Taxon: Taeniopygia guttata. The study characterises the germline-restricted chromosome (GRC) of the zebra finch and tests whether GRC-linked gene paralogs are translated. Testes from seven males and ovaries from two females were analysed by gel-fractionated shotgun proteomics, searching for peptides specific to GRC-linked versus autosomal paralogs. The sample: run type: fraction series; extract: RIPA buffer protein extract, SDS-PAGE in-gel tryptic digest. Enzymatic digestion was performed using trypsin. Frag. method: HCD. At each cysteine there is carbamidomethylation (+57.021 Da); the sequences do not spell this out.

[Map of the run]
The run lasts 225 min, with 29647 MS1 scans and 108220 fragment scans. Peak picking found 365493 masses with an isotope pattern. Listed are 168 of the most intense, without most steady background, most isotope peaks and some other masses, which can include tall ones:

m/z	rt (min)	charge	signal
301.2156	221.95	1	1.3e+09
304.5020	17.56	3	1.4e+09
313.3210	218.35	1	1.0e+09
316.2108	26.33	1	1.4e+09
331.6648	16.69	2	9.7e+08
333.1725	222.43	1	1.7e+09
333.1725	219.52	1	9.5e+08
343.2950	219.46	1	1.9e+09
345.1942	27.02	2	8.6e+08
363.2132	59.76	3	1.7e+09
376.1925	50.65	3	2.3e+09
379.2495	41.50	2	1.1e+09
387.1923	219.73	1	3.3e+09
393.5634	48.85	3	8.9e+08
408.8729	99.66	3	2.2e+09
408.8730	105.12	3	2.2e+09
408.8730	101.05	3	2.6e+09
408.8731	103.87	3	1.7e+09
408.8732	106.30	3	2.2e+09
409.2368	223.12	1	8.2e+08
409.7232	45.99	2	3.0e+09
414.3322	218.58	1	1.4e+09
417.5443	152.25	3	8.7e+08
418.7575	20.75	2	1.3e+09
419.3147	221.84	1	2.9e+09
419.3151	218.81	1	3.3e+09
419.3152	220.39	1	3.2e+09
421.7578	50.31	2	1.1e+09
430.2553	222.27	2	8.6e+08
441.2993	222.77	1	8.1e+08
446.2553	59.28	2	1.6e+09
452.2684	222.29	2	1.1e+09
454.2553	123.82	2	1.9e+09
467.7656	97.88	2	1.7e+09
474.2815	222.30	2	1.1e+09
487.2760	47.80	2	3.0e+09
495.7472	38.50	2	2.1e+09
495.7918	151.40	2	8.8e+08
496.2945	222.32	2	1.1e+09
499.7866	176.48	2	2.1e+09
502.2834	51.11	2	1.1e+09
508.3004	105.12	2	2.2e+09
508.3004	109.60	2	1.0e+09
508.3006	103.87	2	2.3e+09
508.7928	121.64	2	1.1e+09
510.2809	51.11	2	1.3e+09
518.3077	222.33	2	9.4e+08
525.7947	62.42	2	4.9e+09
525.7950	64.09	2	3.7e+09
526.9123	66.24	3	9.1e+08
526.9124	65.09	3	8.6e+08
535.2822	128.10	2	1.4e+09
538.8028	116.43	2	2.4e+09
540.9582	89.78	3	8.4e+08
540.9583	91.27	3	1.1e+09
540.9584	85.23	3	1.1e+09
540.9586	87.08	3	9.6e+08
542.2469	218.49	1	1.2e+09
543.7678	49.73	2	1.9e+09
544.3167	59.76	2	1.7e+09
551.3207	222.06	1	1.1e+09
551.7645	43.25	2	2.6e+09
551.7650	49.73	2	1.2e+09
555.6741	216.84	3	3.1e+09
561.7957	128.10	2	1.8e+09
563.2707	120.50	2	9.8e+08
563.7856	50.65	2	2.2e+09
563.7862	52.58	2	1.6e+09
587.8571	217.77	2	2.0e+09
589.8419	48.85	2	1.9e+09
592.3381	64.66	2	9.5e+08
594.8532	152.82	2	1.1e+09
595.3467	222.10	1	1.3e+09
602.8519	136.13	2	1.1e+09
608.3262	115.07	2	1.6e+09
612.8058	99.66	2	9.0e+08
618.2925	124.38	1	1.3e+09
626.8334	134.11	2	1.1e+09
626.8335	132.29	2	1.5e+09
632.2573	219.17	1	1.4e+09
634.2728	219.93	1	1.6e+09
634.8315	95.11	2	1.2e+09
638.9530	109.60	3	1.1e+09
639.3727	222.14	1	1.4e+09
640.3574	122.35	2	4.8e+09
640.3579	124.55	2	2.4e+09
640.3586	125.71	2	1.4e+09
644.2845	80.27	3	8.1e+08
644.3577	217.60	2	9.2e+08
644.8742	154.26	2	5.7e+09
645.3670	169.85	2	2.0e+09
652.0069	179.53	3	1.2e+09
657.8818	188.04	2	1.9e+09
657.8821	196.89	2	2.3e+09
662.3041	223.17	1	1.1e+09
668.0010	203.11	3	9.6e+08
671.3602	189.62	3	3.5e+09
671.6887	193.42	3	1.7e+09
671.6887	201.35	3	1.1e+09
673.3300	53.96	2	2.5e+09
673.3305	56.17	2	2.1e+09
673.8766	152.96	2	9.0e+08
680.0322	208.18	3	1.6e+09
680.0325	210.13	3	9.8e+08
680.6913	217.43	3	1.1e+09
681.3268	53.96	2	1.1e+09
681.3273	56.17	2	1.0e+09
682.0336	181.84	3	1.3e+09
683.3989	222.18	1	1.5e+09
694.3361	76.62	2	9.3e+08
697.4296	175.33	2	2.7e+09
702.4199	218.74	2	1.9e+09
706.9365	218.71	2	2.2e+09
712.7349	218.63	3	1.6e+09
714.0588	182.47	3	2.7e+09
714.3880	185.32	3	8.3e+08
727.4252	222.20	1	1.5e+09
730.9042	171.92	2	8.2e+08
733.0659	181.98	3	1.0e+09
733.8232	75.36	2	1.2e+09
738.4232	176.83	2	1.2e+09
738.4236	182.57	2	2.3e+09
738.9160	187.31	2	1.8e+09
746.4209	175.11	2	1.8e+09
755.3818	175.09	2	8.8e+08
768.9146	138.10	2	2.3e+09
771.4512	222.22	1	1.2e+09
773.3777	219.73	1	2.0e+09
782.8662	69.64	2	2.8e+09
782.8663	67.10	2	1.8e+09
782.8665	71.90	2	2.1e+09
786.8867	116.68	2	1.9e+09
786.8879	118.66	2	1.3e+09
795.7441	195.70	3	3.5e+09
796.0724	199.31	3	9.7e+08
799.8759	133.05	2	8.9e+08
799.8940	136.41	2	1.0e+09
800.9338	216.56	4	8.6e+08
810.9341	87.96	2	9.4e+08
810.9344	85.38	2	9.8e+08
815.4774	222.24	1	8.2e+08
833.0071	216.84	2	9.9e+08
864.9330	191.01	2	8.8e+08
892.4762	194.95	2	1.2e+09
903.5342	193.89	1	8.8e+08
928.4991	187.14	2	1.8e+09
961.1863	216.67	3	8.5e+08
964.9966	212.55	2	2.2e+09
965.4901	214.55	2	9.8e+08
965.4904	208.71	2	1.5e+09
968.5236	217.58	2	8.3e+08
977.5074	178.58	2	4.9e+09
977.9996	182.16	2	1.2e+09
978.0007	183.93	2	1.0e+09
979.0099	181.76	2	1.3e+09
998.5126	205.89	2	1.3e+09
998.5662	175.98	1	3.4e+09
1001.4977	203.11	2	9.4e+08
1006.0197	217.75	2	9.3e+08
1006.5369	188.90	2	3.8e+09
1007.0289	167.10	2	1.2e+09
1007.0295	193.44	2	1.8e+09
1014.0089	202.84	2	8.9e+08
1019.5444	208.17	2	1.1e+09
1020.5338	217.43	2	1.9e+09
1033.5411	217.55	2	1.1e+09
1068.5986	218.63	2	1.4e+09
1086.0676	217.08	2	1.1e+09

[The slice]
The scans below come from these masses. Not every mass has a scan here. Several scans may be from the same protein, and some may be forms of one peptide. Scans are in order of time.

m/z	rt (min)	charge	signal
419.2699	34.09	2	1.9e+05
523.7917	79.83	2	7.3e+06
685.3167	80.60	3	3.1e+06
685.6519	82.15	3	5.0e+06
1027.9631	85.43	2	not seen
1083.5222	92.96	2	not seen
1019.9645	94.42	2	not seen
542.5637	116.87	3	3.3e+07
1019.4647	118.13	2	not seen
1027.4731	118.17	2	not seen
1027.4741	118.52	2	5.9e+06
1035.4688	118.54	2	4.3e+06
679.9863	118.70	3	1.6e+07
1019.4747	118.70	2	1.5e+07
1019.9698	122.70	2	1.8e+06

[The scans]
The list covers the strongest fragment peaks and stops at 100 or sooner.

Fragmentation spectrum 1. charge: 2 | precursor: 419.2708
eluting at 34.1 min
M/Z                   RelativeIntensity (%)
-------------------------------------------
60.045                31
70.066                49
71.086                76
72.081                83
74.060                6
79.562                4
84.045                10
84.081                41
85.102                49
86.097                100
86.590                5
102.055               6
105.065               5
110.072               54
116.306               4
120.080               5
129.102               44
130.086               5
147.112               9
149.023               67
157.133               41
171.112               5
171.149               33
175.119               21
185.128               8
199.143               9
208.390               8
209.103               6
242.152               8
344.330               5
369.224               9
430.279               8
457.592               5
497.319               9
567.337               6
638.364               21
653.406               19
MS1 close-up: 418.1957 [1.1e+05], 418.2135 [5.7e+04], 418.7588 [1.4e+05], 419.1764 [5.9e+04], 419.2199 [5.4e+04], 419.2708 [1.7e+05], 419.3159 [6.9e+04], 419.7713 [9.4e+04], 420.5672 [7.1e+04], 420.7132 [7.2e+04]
Interpreted peaks: 175.119 y1, 369.224 y3, 497.319 y4, 653.406 y6, 185.128 b2, 242.152 b3, 157.133 a2, 70.066 imm P, 72.081 imm V, 84.081 imm K-17, 86.097 imm L/I
Peptide candidates:
#1 AIGVKPPR (weak, 60%)

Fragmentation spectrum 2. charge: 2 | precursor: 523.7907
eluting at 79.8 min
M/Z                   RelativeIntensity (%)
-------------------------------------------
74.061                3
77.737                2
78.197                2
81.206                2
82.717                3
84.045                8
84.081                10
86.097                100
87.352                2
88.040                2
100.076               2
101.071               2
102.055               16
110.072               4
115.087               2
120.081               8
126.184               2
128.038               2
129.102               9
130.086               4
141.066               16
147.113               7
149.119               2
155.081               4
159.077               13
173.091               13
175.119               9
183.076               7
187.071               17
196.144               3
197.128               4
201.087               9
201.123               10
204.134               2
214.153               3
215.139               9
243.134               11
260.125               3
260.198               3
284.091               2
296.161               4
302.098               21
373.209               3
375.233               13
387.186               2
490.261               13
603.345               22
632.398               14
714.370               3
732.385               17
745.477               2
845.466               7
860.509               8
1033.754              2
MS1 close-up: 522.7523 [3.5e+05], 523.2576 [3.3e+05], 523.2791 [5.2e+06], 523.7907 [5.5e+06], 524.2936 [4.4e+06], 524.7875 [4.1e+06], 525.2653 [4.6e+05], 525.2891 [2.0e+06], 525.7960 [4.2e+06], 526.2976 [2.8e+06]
Interpreted peaks: 147.113 y1, 260.198 y2, 632.398 y6, 745.477 y7, 860.509 y8, 187.071 b2, 302.098 b3, 129.102 y1-18, 130.086 y1-17, 284.091 b3-18, 159.077 a2, 155.081 int TA-18, 173.091 int TA, 201.123 int LS, 260.125 int STA, 373.209 int LSTA, 74.061 imm T, 84.081 imm K-17, 86.097 imm L/I, 88.040 imm D
Peptide candidates:
#1 ADDLSTAILK (very strong, 99%)
Likely co-fragmented peptide: EALELDSIR, charge 2, m/z 523.28; its peaks: 175.119 y1, 201.087 b2, 375.233 y3, 490.261 y4, 603.345 y5, 732.385 y6

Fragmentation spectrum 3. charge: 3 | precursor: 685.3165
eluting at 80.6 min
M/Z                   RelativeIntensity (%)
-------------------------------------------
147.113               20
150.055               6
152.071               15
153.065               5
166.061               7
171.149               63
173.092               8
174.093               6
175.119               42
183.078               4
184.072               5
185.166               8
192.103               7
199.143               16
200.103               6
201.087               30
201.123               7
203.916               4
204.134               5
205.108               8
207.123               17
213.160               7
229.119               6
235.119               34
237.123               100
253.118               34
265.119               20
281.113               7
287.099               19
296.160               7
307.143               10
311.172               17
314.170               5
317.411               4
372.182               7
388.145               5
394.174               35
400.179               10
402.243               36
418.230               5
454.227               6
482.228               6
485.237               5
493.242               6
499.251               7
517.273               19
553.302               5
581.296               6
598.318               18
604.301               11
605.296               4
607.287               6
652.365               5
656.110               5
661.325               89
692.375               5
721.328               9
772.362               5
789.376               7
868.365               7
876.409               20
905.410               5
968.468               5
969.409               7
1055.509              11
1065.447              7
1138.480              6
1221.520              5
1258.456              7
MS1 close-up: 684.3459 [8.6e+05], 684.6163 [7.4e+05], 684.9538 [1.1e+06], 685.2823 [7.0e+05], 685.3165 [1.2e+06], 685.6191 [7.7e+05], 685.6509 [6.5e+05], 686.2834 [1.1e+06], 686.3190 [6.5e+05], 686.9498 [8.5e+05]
Interpreted peaks: 147.113 y1, 307.143 y2, 394.174 y3, 493.242 y4, 607.287 y5, 721.328 y6, 868.365 y7, 969.409 y8, 199.143 b2, 314.170 b3, 485.237 b5, 598.318 b6, 905.410 y8-64, 1065.447 y9-64, 296.160 b3-18, 581.296 b6-17, 171.149 a2, 287.099 int DGN, 400.179 int DGNL
Peptide candidates:
#1 VVDGNLVVECTM(+15.99)NNVSCK (very strong, 99%)

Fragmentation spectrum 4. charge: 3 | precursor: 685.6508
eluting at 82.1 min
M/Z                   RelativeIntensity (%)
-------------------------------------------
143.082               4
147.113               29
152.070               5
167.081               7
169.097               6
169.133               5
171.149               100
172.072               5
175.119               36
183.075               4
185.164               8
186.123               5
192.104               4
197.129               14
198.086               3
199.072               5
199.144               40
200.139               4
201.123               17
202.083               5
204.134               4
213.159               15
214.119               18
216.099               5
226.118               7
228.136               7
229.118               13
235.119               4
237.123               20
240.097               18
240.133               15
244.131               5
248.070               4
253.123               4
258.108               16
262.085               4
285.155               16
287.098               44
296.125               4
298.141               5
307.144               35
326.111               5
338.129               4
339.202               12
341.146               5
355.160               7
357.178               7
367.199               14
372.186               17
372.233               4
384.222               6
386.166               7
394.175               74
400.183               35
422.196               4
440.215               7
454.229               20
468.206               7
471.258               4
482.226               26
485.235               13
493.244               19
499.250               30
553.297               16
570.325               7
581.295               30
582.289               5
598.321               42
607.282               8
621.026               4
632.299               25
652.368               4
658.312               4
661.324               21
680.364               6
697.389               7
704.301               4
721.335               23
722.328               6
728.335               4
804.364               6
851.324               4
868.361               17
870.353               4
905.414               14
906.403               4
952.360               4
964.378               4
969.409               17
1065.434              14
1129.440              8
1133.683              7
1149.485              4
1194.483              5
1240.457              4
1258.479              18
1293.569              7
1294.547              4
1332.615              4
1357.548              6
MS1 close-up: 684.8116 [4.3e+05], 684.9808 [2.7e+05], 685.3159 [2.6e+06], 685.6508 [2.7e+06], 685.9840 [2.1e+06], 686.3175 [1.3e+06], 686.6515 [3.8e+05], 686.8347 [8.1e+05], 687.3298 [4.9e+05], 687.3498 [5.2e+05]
Interpreted peaks: 147.113 y1, 307.144 y2, 394.175 y3, 493.244 y4, 607.282 y5, 721.335 y6, 868.361 y7, 969.409 y8, 1129.440 y9, 1258.479 y10, 1357.548 y11, 199.144 b2, 485.235 b5, 598.321 b6, 697.389 b7, 704.301 y6-17, 804.364 y7-64, 851.324 y7-17, 905.414 y8-64, 1194.483 y10-64, 1240.457 y10-18, 468.206 b5-17, 581.295 b6-17, 680.364 b7-17, 171.149 a2, 570.325 a6, 172.072 int GN, 185.164 int LV-28, 186.123 int NV-28, 200.139 int NL-28, 201.123 int VE-28, 213.159 int LV, 214.119 int NV, 228.136 int NL, 229.118 int VE, 248.070 int SC, 262.085 int CT, 285.155 int GNL, 287.098 int DGN, 384.222 int GNLV, 386.166 int VDGN, 400.183 int DGNL
Peptide candidates:
#1 VVDGNLVVECTM(+15.99)NNVSCK via the M+1 peak (very strong, 99%)

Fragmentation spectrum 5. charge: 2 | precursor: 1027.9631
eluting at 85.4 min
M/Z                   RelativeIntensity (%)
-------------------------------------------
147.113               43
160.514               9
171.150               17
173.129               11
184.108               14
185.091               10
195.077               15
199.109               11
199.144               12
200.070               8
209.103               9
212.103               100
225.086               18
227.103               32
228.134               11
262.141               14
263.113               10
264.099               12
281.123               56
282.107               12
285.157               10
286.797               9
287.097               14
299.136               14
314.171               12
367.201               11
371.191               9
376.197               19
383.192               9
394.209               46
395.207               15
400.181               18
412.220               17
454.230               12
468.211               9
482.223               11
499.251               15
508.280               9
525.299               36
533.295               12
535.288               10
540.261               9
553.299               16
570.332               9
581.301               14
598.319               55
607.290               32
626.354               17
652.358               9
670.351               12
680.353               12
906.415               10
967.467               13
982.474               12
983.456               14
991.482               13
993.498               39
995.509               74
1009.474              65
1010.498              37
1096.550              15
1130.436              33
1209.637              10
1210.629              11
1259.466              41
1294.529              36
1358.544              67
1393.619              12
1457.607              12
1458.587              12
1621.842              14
Relative to scan 3, this peptide measures about 0.98 Da heavier. The peaks in common include scan 3's b2, b3, b6, y1 and y5.
Interpreted peaks: 147.113 y1, 607.290 y5, 1130.436 y9, 1259.466 y10, 1358.544 y11, 1457.607 y12, 199.144 b2, 314.171 b3, 371.191 b4, 598.319 b6, 468.211 b5-17, 581.301 b6-17, 680.353 b7-17, 171.150 a2, 285.157 int GNL, 287.097 int DGN, 400.181 int DGNL
Peptide candidates:
#1 VVDGNLVVECTM(+15.99)N(+0.98)NVSCK (strong, 95%)

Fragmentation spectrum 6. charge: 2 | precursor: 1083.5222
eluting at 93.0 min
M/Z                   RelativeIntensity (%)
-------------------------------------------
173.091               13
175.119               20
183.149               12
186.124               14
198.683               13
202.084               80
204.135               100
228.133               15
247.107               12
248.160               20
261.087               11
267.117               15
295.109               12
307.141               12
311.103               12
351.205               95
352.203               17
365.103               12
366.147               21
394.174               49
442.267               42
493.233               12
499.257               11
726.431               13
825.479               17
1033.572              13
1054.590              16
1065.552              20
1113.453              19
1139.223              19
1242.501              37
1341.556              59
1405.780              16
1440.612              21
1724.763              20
Interpreted peaks: 307.141 y2, 394.174 y3, 1113.453 y9, 1242.501 y10, 1341.556 y11, 1440.612 y12, 1724.763 y15, 442.267 b4, 825.479 b8
Peptide candidates:
#1 KVVDGNLVVECTMNNVSCK (strong, 90%)

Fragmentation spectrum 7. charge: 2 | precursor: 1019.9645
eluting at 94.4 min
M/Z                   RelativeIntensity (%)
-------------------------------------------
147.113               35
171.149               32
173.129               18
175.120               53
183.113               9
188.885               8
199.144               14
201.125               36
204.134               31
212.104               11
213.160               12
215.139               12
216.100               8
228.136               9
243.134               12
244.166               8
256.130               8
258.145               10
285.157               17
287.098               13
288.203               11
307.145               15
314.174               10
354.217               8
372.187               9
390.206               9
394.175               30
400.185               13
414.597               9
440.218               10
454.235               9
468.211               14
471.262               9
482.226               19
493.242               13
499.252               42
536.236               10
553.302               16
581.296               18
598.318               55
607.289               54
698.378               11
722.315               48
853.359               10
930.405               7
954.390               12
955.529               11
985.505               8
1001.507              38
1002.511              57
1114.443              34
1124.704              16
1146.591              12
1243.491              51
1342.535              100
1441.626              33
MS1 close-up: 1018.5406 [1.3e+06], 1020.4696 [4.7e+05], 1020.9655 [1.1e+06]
Against scan 5, the neutral mass is about 16.00 Da lighter. Recurring here: scan 5's b2, b3, b6, y1 and y5. Moved by the same mass: that scan's y9 to 1114.443, y10 to 1243.491, y11 to 1342.535, y12 to 1441.626.
Interpreted peaks: 147.113 y1, 307.145 y2, 394.175 y3, 493.242 y4, 607.289 y5, 722.315 y6, 853.359 y7, 954.390 y8, 1114.443 y9, 1243.491 y10, 1342.535 y11, 1441.626 y12, 199.144 b2, 314.174 b3, 598.318 b6, 468.211 b5-17, 581.296 b6-17, 171.149 a2, 213.160 int LV, 228.136 int NL, 285.157 int GNL, 287.098 int DGN, 400.185 int DGNL
Peptide candidates:
#1 VVDGNLVVECTMN(+0.98)NVSCK (strong, 90%)
#2 VVDGNLVVECTMNN(+0.98)VSCK (very weak, 5%)
Positional isomers that this scan does not fully resolve.

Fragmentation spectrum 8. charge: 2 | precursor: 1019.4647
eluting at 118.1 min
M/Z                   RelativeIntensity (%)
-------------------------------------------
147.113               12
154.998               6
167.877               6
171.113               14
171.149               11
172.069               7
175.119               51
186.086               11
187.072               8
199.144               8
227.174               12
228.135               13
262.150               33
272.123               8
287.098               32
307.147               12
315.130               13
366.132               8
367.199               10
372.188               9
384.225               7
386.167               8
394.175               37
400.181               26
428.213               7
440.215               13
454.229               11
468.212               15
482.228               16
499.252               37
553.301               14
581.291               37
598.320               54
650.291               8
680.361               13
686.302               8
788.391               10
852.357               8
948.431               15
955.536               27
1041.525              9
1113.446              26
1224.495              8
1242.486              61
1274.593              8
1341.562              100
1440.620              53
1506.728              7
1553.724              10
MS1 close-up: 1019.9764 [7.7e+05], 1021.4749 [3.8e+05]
Against scan 7, the neutral mass is about 1.00 Da lighter. Shared peaks include scan 7's b2, b6, y1, y2 and y3. Moved by the same mass: that scan's y7 to 852.357, y9 to 1113.446, y10 to 1242.486, y11 to 1341.562, y12 to 1440.620.
Interpreted peaks: 147.113 y1, 307.147 y2, 394.175 y3, 852.357 y7, 1113.446 y9, 1242.486 y10, 1341.562 y11, 1440.620 y12, 1553.724 y13, 199.144 b2, 598.320 b6, 1224.495 y10-18, 468.212 b5-17, 581.291 b6-17, 680.361 b7-17, 171.149 a2, 228.135 int NL, 272.123 int VDG, 287.098 int DGN, 384.225 int GNLV, 386.167 int VDGN, 400.181 int DGNL
Peptide candidates:
#1 VVDGNLVVECTMNNVSCK (strong, 90%)

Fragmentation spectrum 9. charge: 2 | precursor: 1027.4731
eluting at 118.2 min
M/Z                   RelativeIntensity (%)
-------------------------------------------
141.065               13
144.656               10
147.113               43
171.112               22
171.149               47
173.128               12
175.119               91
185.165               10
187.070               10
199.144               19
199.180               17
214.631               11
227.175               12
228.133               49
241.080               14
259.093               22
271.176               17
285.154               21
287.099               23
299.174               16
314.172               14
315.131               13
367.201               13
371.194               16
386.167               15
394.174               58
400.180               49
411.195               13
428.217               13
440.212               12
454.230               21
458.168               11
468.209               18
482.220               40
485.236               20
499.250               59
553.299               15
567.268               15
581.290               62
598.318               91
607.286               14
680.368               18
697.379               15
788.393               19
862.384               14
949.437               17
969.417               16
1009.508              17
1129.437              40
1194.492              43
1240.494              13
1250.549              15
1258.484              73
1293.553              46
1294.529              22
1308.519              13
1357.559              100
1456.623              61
The same neutral mass as scan 3, at another charge, but 38 min later. Recurring here: scan 3's b2, b3, b5, b6, y1, y3, y5 and y8.
Interpreted peaks: 147.113 y1, 394.174 y3, 607.286 y5, 969.417 y8, 1129.437 y9, 1258.484 y10, 1357.559 y11, 1456.623 y12, 199.144 b2, 314.172 b3, 371.194 b4, 485.236 b5, 598.318 b6, 697.379 b7, 1194.492 y10-64, 1293.553 y11-64, 862.384 y15-17^2+, 468.209 b5-17, 581.290 b6-17, 680.368 b7-17, 171.149 a2, 228.133 int NL, 285.154 int GNL, 287.099 int DGN, 386.167 int VDGN, 400.180 int DGNL
Peptide candidates:
#1 VVDGNLVVECTM(+15.99)NNVSCK (very strong, 99%)

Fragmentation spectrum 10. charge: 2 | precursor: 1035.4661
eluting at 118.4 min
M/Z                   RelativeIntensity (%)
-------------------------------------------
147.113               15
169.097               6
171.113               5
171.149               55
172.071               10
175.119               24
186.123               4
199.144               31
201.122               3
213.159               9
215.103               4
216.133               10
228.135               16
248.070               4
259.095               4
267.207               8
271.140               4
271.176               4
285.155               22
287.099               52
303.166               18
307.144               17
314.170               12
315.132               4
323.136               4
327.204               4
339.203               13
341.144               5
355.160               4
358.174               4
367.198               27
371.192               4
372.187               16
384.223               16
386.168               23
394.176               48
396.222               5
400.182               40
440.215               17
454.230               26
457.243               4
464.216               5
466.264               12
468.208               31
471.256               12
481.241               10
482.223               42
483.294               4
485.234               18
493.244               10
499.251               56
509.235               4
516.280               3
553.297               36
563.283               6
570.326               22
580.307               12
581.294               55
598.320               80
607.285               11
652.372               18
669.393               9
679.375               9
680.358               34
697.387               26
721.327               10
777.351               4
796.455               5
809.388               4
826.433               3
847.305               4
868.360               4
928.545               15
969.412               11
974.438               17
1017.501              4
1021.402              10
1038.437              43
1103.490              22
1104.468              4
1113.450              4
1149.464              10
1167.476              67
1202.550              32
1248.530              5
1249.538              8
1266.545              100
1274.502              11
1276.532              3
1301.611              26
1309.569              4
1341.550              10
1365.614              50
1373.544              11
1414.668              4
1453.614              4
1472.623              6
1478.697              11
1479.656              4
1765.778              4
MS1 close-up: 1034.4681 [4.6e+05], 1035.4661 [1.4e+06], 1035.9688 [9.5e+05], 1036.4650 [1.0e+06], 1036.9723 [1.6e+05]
Against scan 8, the neutral mass is about 32.00 Da heavier. The peaks in common include that scan's b2, b6, y1, y2 and y3. Shifted by that mass: that scan's y11 to 1373.544, y12 to 1472.623.
Interpreted peaks: 147.113 y1, 307.144 y2, 394.176 y3, 493.244 y4, 607.285 y5, 721.327 y6, 1373.544 y11, 1472.623 y12, 199.144 b2, 314.170 b3, 371.192 b4, 485.234 b5, 598.320 b6, 697.387 b7, 796.455 b8, 468.208 b5-17, 580.307 b6-18, 581.294 b6-17, 679.375 b7-18, 680.358 b7-17, 171.149 a2, 457.243 a5, 570.326 a6, 669.393 a7, 285.155 int GNL, 287.099 int DGN, 327.204 int NLV, 384.223 int GNLV, 386.168 int VDGN, 400.182 int DGNL
Peptide candidates:
#1 VVDGNLVVECTM(+31.99)NNVSCK (moderate, 75%)

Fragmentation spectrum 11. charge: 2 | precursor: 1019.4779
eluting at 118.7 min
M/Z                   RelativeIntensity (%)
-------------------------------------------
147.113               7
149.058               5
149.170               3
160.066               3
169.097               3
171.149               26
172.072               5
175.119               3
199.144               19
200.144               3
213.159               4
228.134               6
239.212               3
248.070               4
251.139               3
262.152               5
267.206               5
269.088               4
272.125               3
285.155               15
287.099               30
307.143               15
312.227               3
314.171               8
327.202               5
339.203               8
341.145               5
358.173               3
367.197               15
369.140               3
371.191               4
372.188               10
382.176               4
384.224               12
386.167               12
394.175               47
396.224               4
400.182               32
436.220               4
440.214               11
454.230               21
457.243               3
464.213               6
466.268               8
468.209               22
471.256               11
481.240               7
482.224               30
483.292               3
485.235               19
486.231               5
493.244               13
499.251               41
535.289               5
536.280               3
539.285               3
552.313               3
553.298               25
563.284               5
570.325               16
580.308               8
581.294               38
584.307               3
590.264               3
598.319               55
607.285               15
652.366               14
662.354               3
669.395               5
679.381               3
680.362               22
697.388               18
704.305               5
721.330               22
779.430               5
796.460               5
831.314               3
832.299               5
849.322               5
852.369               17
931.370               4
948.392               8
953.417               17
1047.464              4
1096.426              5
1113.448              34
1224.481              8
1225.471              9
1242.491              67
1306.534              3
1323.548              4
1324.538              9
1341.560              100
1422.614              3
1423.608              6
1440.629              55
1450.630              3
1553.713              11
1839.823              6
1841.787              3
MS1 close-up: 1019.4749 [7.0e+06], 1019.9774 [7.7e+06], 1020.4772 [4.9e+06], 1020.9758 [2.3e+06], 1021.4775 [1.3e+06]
Same precursor as scan 8. The peaks in common include scan 8's y2, y3, y7, y9, y10, y11, y12 and y13.
Interpreted peaks: 147.113 y1, 307.143 y2, 394.175 y3, 493.244 y4, 607.285 y5, 721.330 y6, 852.369 y7, 953.417 y8, 1113.448 y9, 1242.491 y10, 1341.560 y11, 1440.629 y12, 1553.713 y13, 199.144 b2, 314.171 b3, 371.191 b4, 485.235 b5, 598.319 b6, 697.388 b7, 796.460 b8, 590.264 y5-17, 704.305 y6-17, 1096.426 y9-17, 1224.481 y10-18, 1225.471 y10-17, 1323.548 y11-18, 1324.538 y11-17, 1422.614 y12-18, 1423.608 y12-17, 468.209 b5-17, 580.308 b6-18, 581.294 b6-17, 679.381 b7-18, 680.362 b7-17, 779.430 b8-17, 171.149 a2, 457.243 a5, 570.325 a6, 669.395 a7, 172.072 int GN, 213.159 int LV, 228.134 int NL, 248.070 int SC, 272.125 int VDG, 285.155 int GNL, 287.099 int DGN, 312.227 int LVV, 327.202 int NLV, 384.224 int GNLV, 386.167 int VDGN, 400.182 int DGNL
Peptide candidates:
#1 VVDGNLVVECTMNNVSCK (very strong, 99%)

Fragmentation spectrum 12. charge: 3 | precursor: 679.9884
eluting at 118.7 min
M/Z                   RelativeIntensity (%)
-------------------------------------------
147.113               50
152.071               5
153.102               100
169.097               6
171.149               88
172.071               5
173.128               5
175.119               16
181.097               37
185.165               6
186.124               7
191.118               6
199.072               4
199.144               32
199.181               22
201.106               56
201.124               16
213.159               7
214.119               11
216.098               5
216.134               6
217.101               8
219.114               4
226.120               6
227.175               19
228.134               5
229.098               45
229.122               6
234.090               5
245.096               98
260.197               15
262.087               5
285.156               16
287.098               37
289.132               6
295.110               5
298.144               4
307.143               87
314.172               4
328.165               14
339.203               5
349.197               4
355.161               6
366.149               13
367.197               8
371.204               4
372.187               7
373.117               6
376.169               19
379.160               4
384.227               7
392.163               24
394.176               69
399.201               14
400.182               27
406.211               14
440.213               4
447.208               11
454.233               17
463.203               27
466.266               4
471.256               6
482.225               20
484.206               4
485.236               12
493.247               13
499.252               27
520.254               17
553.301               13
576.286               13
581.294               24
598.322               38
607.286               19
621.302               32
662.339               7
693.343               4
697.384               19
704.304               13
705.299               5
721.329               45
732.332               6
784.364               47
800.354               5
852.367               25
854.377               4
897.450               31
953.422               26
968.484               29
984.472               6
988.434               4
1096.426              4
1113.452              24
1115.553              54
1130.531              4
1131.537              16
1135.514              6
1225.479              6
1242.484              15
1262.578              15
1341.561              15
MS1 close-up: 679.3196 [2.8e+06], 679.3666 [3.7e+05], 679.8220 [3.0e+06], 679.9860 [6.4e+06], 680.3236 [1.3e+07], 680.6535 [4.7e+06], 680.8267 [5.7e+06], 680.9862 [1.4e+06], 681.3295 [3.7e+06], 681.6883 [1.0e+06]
The same neutral mass as scan 11, at another charge and at about the same time. The peaks in common include scan 11's y4, y5, y6, y7, y8, y9, y10 and y11.
Interpreted peaks: 147.113 y1, 307.143 y2, 394.176 y3, 493.247 y4, 607.286 y5, 721.329 y6, 852.367 y7, 953.422 y8, 1113.452 y9, 1242.484 y10, 1341.561 y11, 199.144 b2, 314.172 b3, 485.236 b5, 598.322 b6, 697.384 b7, 289.132 y2-18, 376.169 y3-18, 704.304 y6-17, 1096.426 y9-17, 1225.479 y10-17, 854.377 y15-17^2+, 581.294 b6-17, 171.149 a2, 285.156 int GNL, 287.098 int DGN, 384.227 int GNLV, 400.182 int DGNL
Peptide candidates:
#1 VVDGNLVVECTMNNVSCK (very strong, 99%)

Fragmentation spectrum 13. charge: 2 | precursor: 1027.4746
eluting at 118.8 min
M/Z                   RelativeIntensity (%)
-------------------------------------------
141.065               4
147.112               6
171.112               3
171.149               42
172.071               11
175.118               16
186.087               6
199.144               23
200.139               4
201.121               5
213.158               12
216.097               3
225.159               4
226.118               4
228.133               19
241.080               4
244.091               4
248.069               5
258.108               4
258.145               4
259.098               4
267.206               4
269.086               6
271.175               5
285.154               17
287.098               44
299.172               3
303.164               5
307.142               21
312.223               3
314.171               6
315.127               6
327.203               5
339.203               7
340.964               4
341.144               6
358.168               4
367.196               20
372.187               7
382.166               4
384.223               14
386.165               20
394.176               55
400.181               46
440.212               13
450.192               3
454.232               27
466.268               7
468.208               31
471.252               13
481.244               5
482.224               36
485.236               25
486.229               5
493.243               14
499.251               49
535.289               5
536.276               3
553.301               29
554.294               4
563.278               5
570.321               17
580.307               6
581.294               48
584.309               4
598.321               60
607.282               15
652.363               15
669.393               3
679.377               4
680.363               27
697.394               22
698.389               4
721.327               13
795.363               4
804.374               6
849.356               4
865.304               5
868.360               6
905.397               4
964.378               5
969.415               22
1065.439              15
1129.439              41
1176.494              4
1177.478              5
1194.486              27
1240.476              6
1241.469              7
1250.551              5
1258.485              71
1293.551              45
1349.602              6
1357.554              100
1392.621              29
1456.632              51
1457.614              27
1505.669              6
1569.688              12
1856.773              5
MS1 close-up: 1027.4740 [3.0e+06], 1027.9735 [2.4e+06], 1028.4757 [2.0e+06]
The same precursor as scan 9. Recurring here: scan 9's y1, y3, y5, y8, y9, y10, y11 and y12.
Interpreted peaks: 147.112 y1, 307.142 y2, 394.176 y3, 493.243 y4, 607.282 y5, 721.327 y6, 868.360 y7, 969.415 y8, 1129.439 y9, 1258.485 y10, 1357.554 y11, 1456.632 y12, 1569.688 y13, 199.144 b2, 314.171 b3, 485.236 b5, 598.321 b6, 697.394 b7, 1065.439 y9-64, 1194.486 y10-64, 1240.476 y10-18, 1241.469 y10-17, 1293.551 y11-64, 1392.621 y12-64, 468.208 b5-17, 580.307 b6-18, 581.294 b6-17, 679.377 b7-18, 680.363 b7-17, 171.149 a2, 570.321 a6, 669.393 a7, 172.071 int GN, 200.139 int NL-28, 213.158 int LV, 228.133 int NL, 248.069 int SC, 285.154 int GNL, 287.098 int DGN, 327.203 int NLV, 384.223 int GNLV, 386.165 int VDGN, 400.181 int DGNL
Peptide candidates:
#1 VVDGNLVVECTM(+15.99)NNVSCK (very strong, 99%)

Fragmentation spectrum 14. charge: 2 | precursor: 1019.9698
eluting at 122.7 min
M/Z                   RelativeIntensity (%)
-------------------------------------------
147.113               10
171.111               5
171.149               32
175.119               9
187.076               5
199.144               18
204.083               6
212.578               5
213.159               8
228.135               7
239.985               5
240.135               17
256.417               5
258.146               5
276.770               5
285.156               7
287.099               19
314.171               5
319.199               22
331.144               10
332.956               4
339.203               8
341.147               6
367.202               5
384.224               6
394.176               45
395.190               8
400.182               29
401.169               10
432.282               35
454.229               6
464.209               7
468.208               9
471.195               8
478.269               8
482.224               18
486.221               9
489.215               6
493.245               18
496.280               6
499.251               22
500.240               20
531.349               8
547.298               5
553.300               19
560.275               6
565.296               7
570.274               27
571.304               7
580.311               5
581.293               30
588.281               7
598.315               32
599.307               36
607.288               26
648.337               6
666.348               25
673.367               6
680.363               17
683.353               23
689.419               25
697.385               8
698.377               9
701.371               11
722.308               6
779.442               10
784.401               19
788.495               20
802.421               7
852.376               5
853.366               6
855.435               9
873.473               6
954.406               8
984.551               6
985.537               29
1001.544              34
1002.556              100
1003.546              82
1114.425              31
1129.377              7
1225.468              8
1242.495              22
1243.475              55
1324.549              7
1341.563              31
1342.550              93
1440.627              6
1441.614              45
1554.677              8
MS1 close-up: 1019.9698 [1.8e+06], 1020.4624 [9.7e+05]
The same precursor as scan 7, but 28 min later. Recurring here: scan 7's y5, y6, y7, y8, y9, y10, y11 and y12.
Interpreted peaks: 147.113 y1, 394.176 y3, 493.245 y4, 607.288 y5, 722.308 y6, 853.366 y7, 954.406 y8, 1114.425 y9, 1243.475 y10, 1342.550 y11, 1441.614 y12, 1554.677 y13, 199.144 b2, 314.171 b3, 598.315 b6, 697.385 b7, 1225.468 y10-18, 1324.549 y11-18, 468.208 b5-17, 580.311 b6-18, 581.293 b6-17, 680.363 b7-17, 779.442 b8-17, 171.149 a2, 285.156 int GNL, 287.099 int DGN, 384.224 int GNLV, 400.182 int DGNL
Peptide candidates:
#1 VVDGNLVVECTMN(+0.98)NVSCK (strong, 95%)

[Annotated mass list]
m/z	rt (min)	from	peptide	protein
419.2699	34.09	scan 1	AIGVKPPR (uncertain)	VCP, if the peptide is right
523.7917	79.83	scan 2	ADDLSTAILK	VCP
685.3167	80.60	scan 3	VVDGNLVVECTM(+15.99)NNVSCK	Fatty acid binding protein 4 (H0ZN48)
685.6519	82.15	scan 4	VVDGNLVVECTM(+15.99)NNVSCK via the M+1 peak	Fatty acid binding protein 4 (H0ZN48)
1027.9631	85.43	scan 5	VVDGNLVVECTM(+15.99)N(+0.98)NVSCK	Fatty acid binding protein 4 (H0ZN48)
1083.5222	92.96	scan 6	KVVDGNLVVECTMNNVSCK	Fatty acid binding protein 4 (H0ZN48)
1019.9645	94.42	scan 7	VVDGNLVVECTMN(+0.98)NVSCK (site uncertain)	Fatty acid binding protein 4 (H0ZN48)
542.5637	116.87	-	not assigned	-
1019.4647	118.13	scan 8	VVDGNLVVECTMNNVSCK	Fatty acid binding protein 4 (H0ZN48)
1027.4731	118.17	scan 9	VVDGNLVVECTM(+15.99)NNVSCK	Fatty acid binding protein 4 (H0ZN48)
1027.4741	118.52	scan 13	VVDGNLVVECTM(+15.99)NNVSCK	Fatty acid binding protein 4 (H0ZN48)
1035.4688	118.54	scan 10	VVDGNLVVECTM(+31.99)NNVSCK (uncertain)	Fatty acid binding protein 4 (H0ZN48), if the peptide is right
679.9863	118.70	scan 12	VVDGNLVVECTMNNVSCK	Fatty acid binding protein 4 (H0ZN48)
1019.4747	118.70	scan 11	VVDGNLVVECTMNNVSCK	Fatty acid binding protein 4 (H0ZN48)
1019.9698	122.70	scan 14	VVDGNLVVECTMN(+0.98)NVSCK	Fatty acid binding protein 4 (H0ZN48)

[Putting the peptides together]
- Scans 3, 4, 5, 6, 7, 8, 9, 11, 12, 13 and 14: 2 peptides of Fatty acid binding protein 4 (LOC100223994, H0ZN48). These scans cover residues 108-126 of its 132 residues. Scan 10 may belong here too.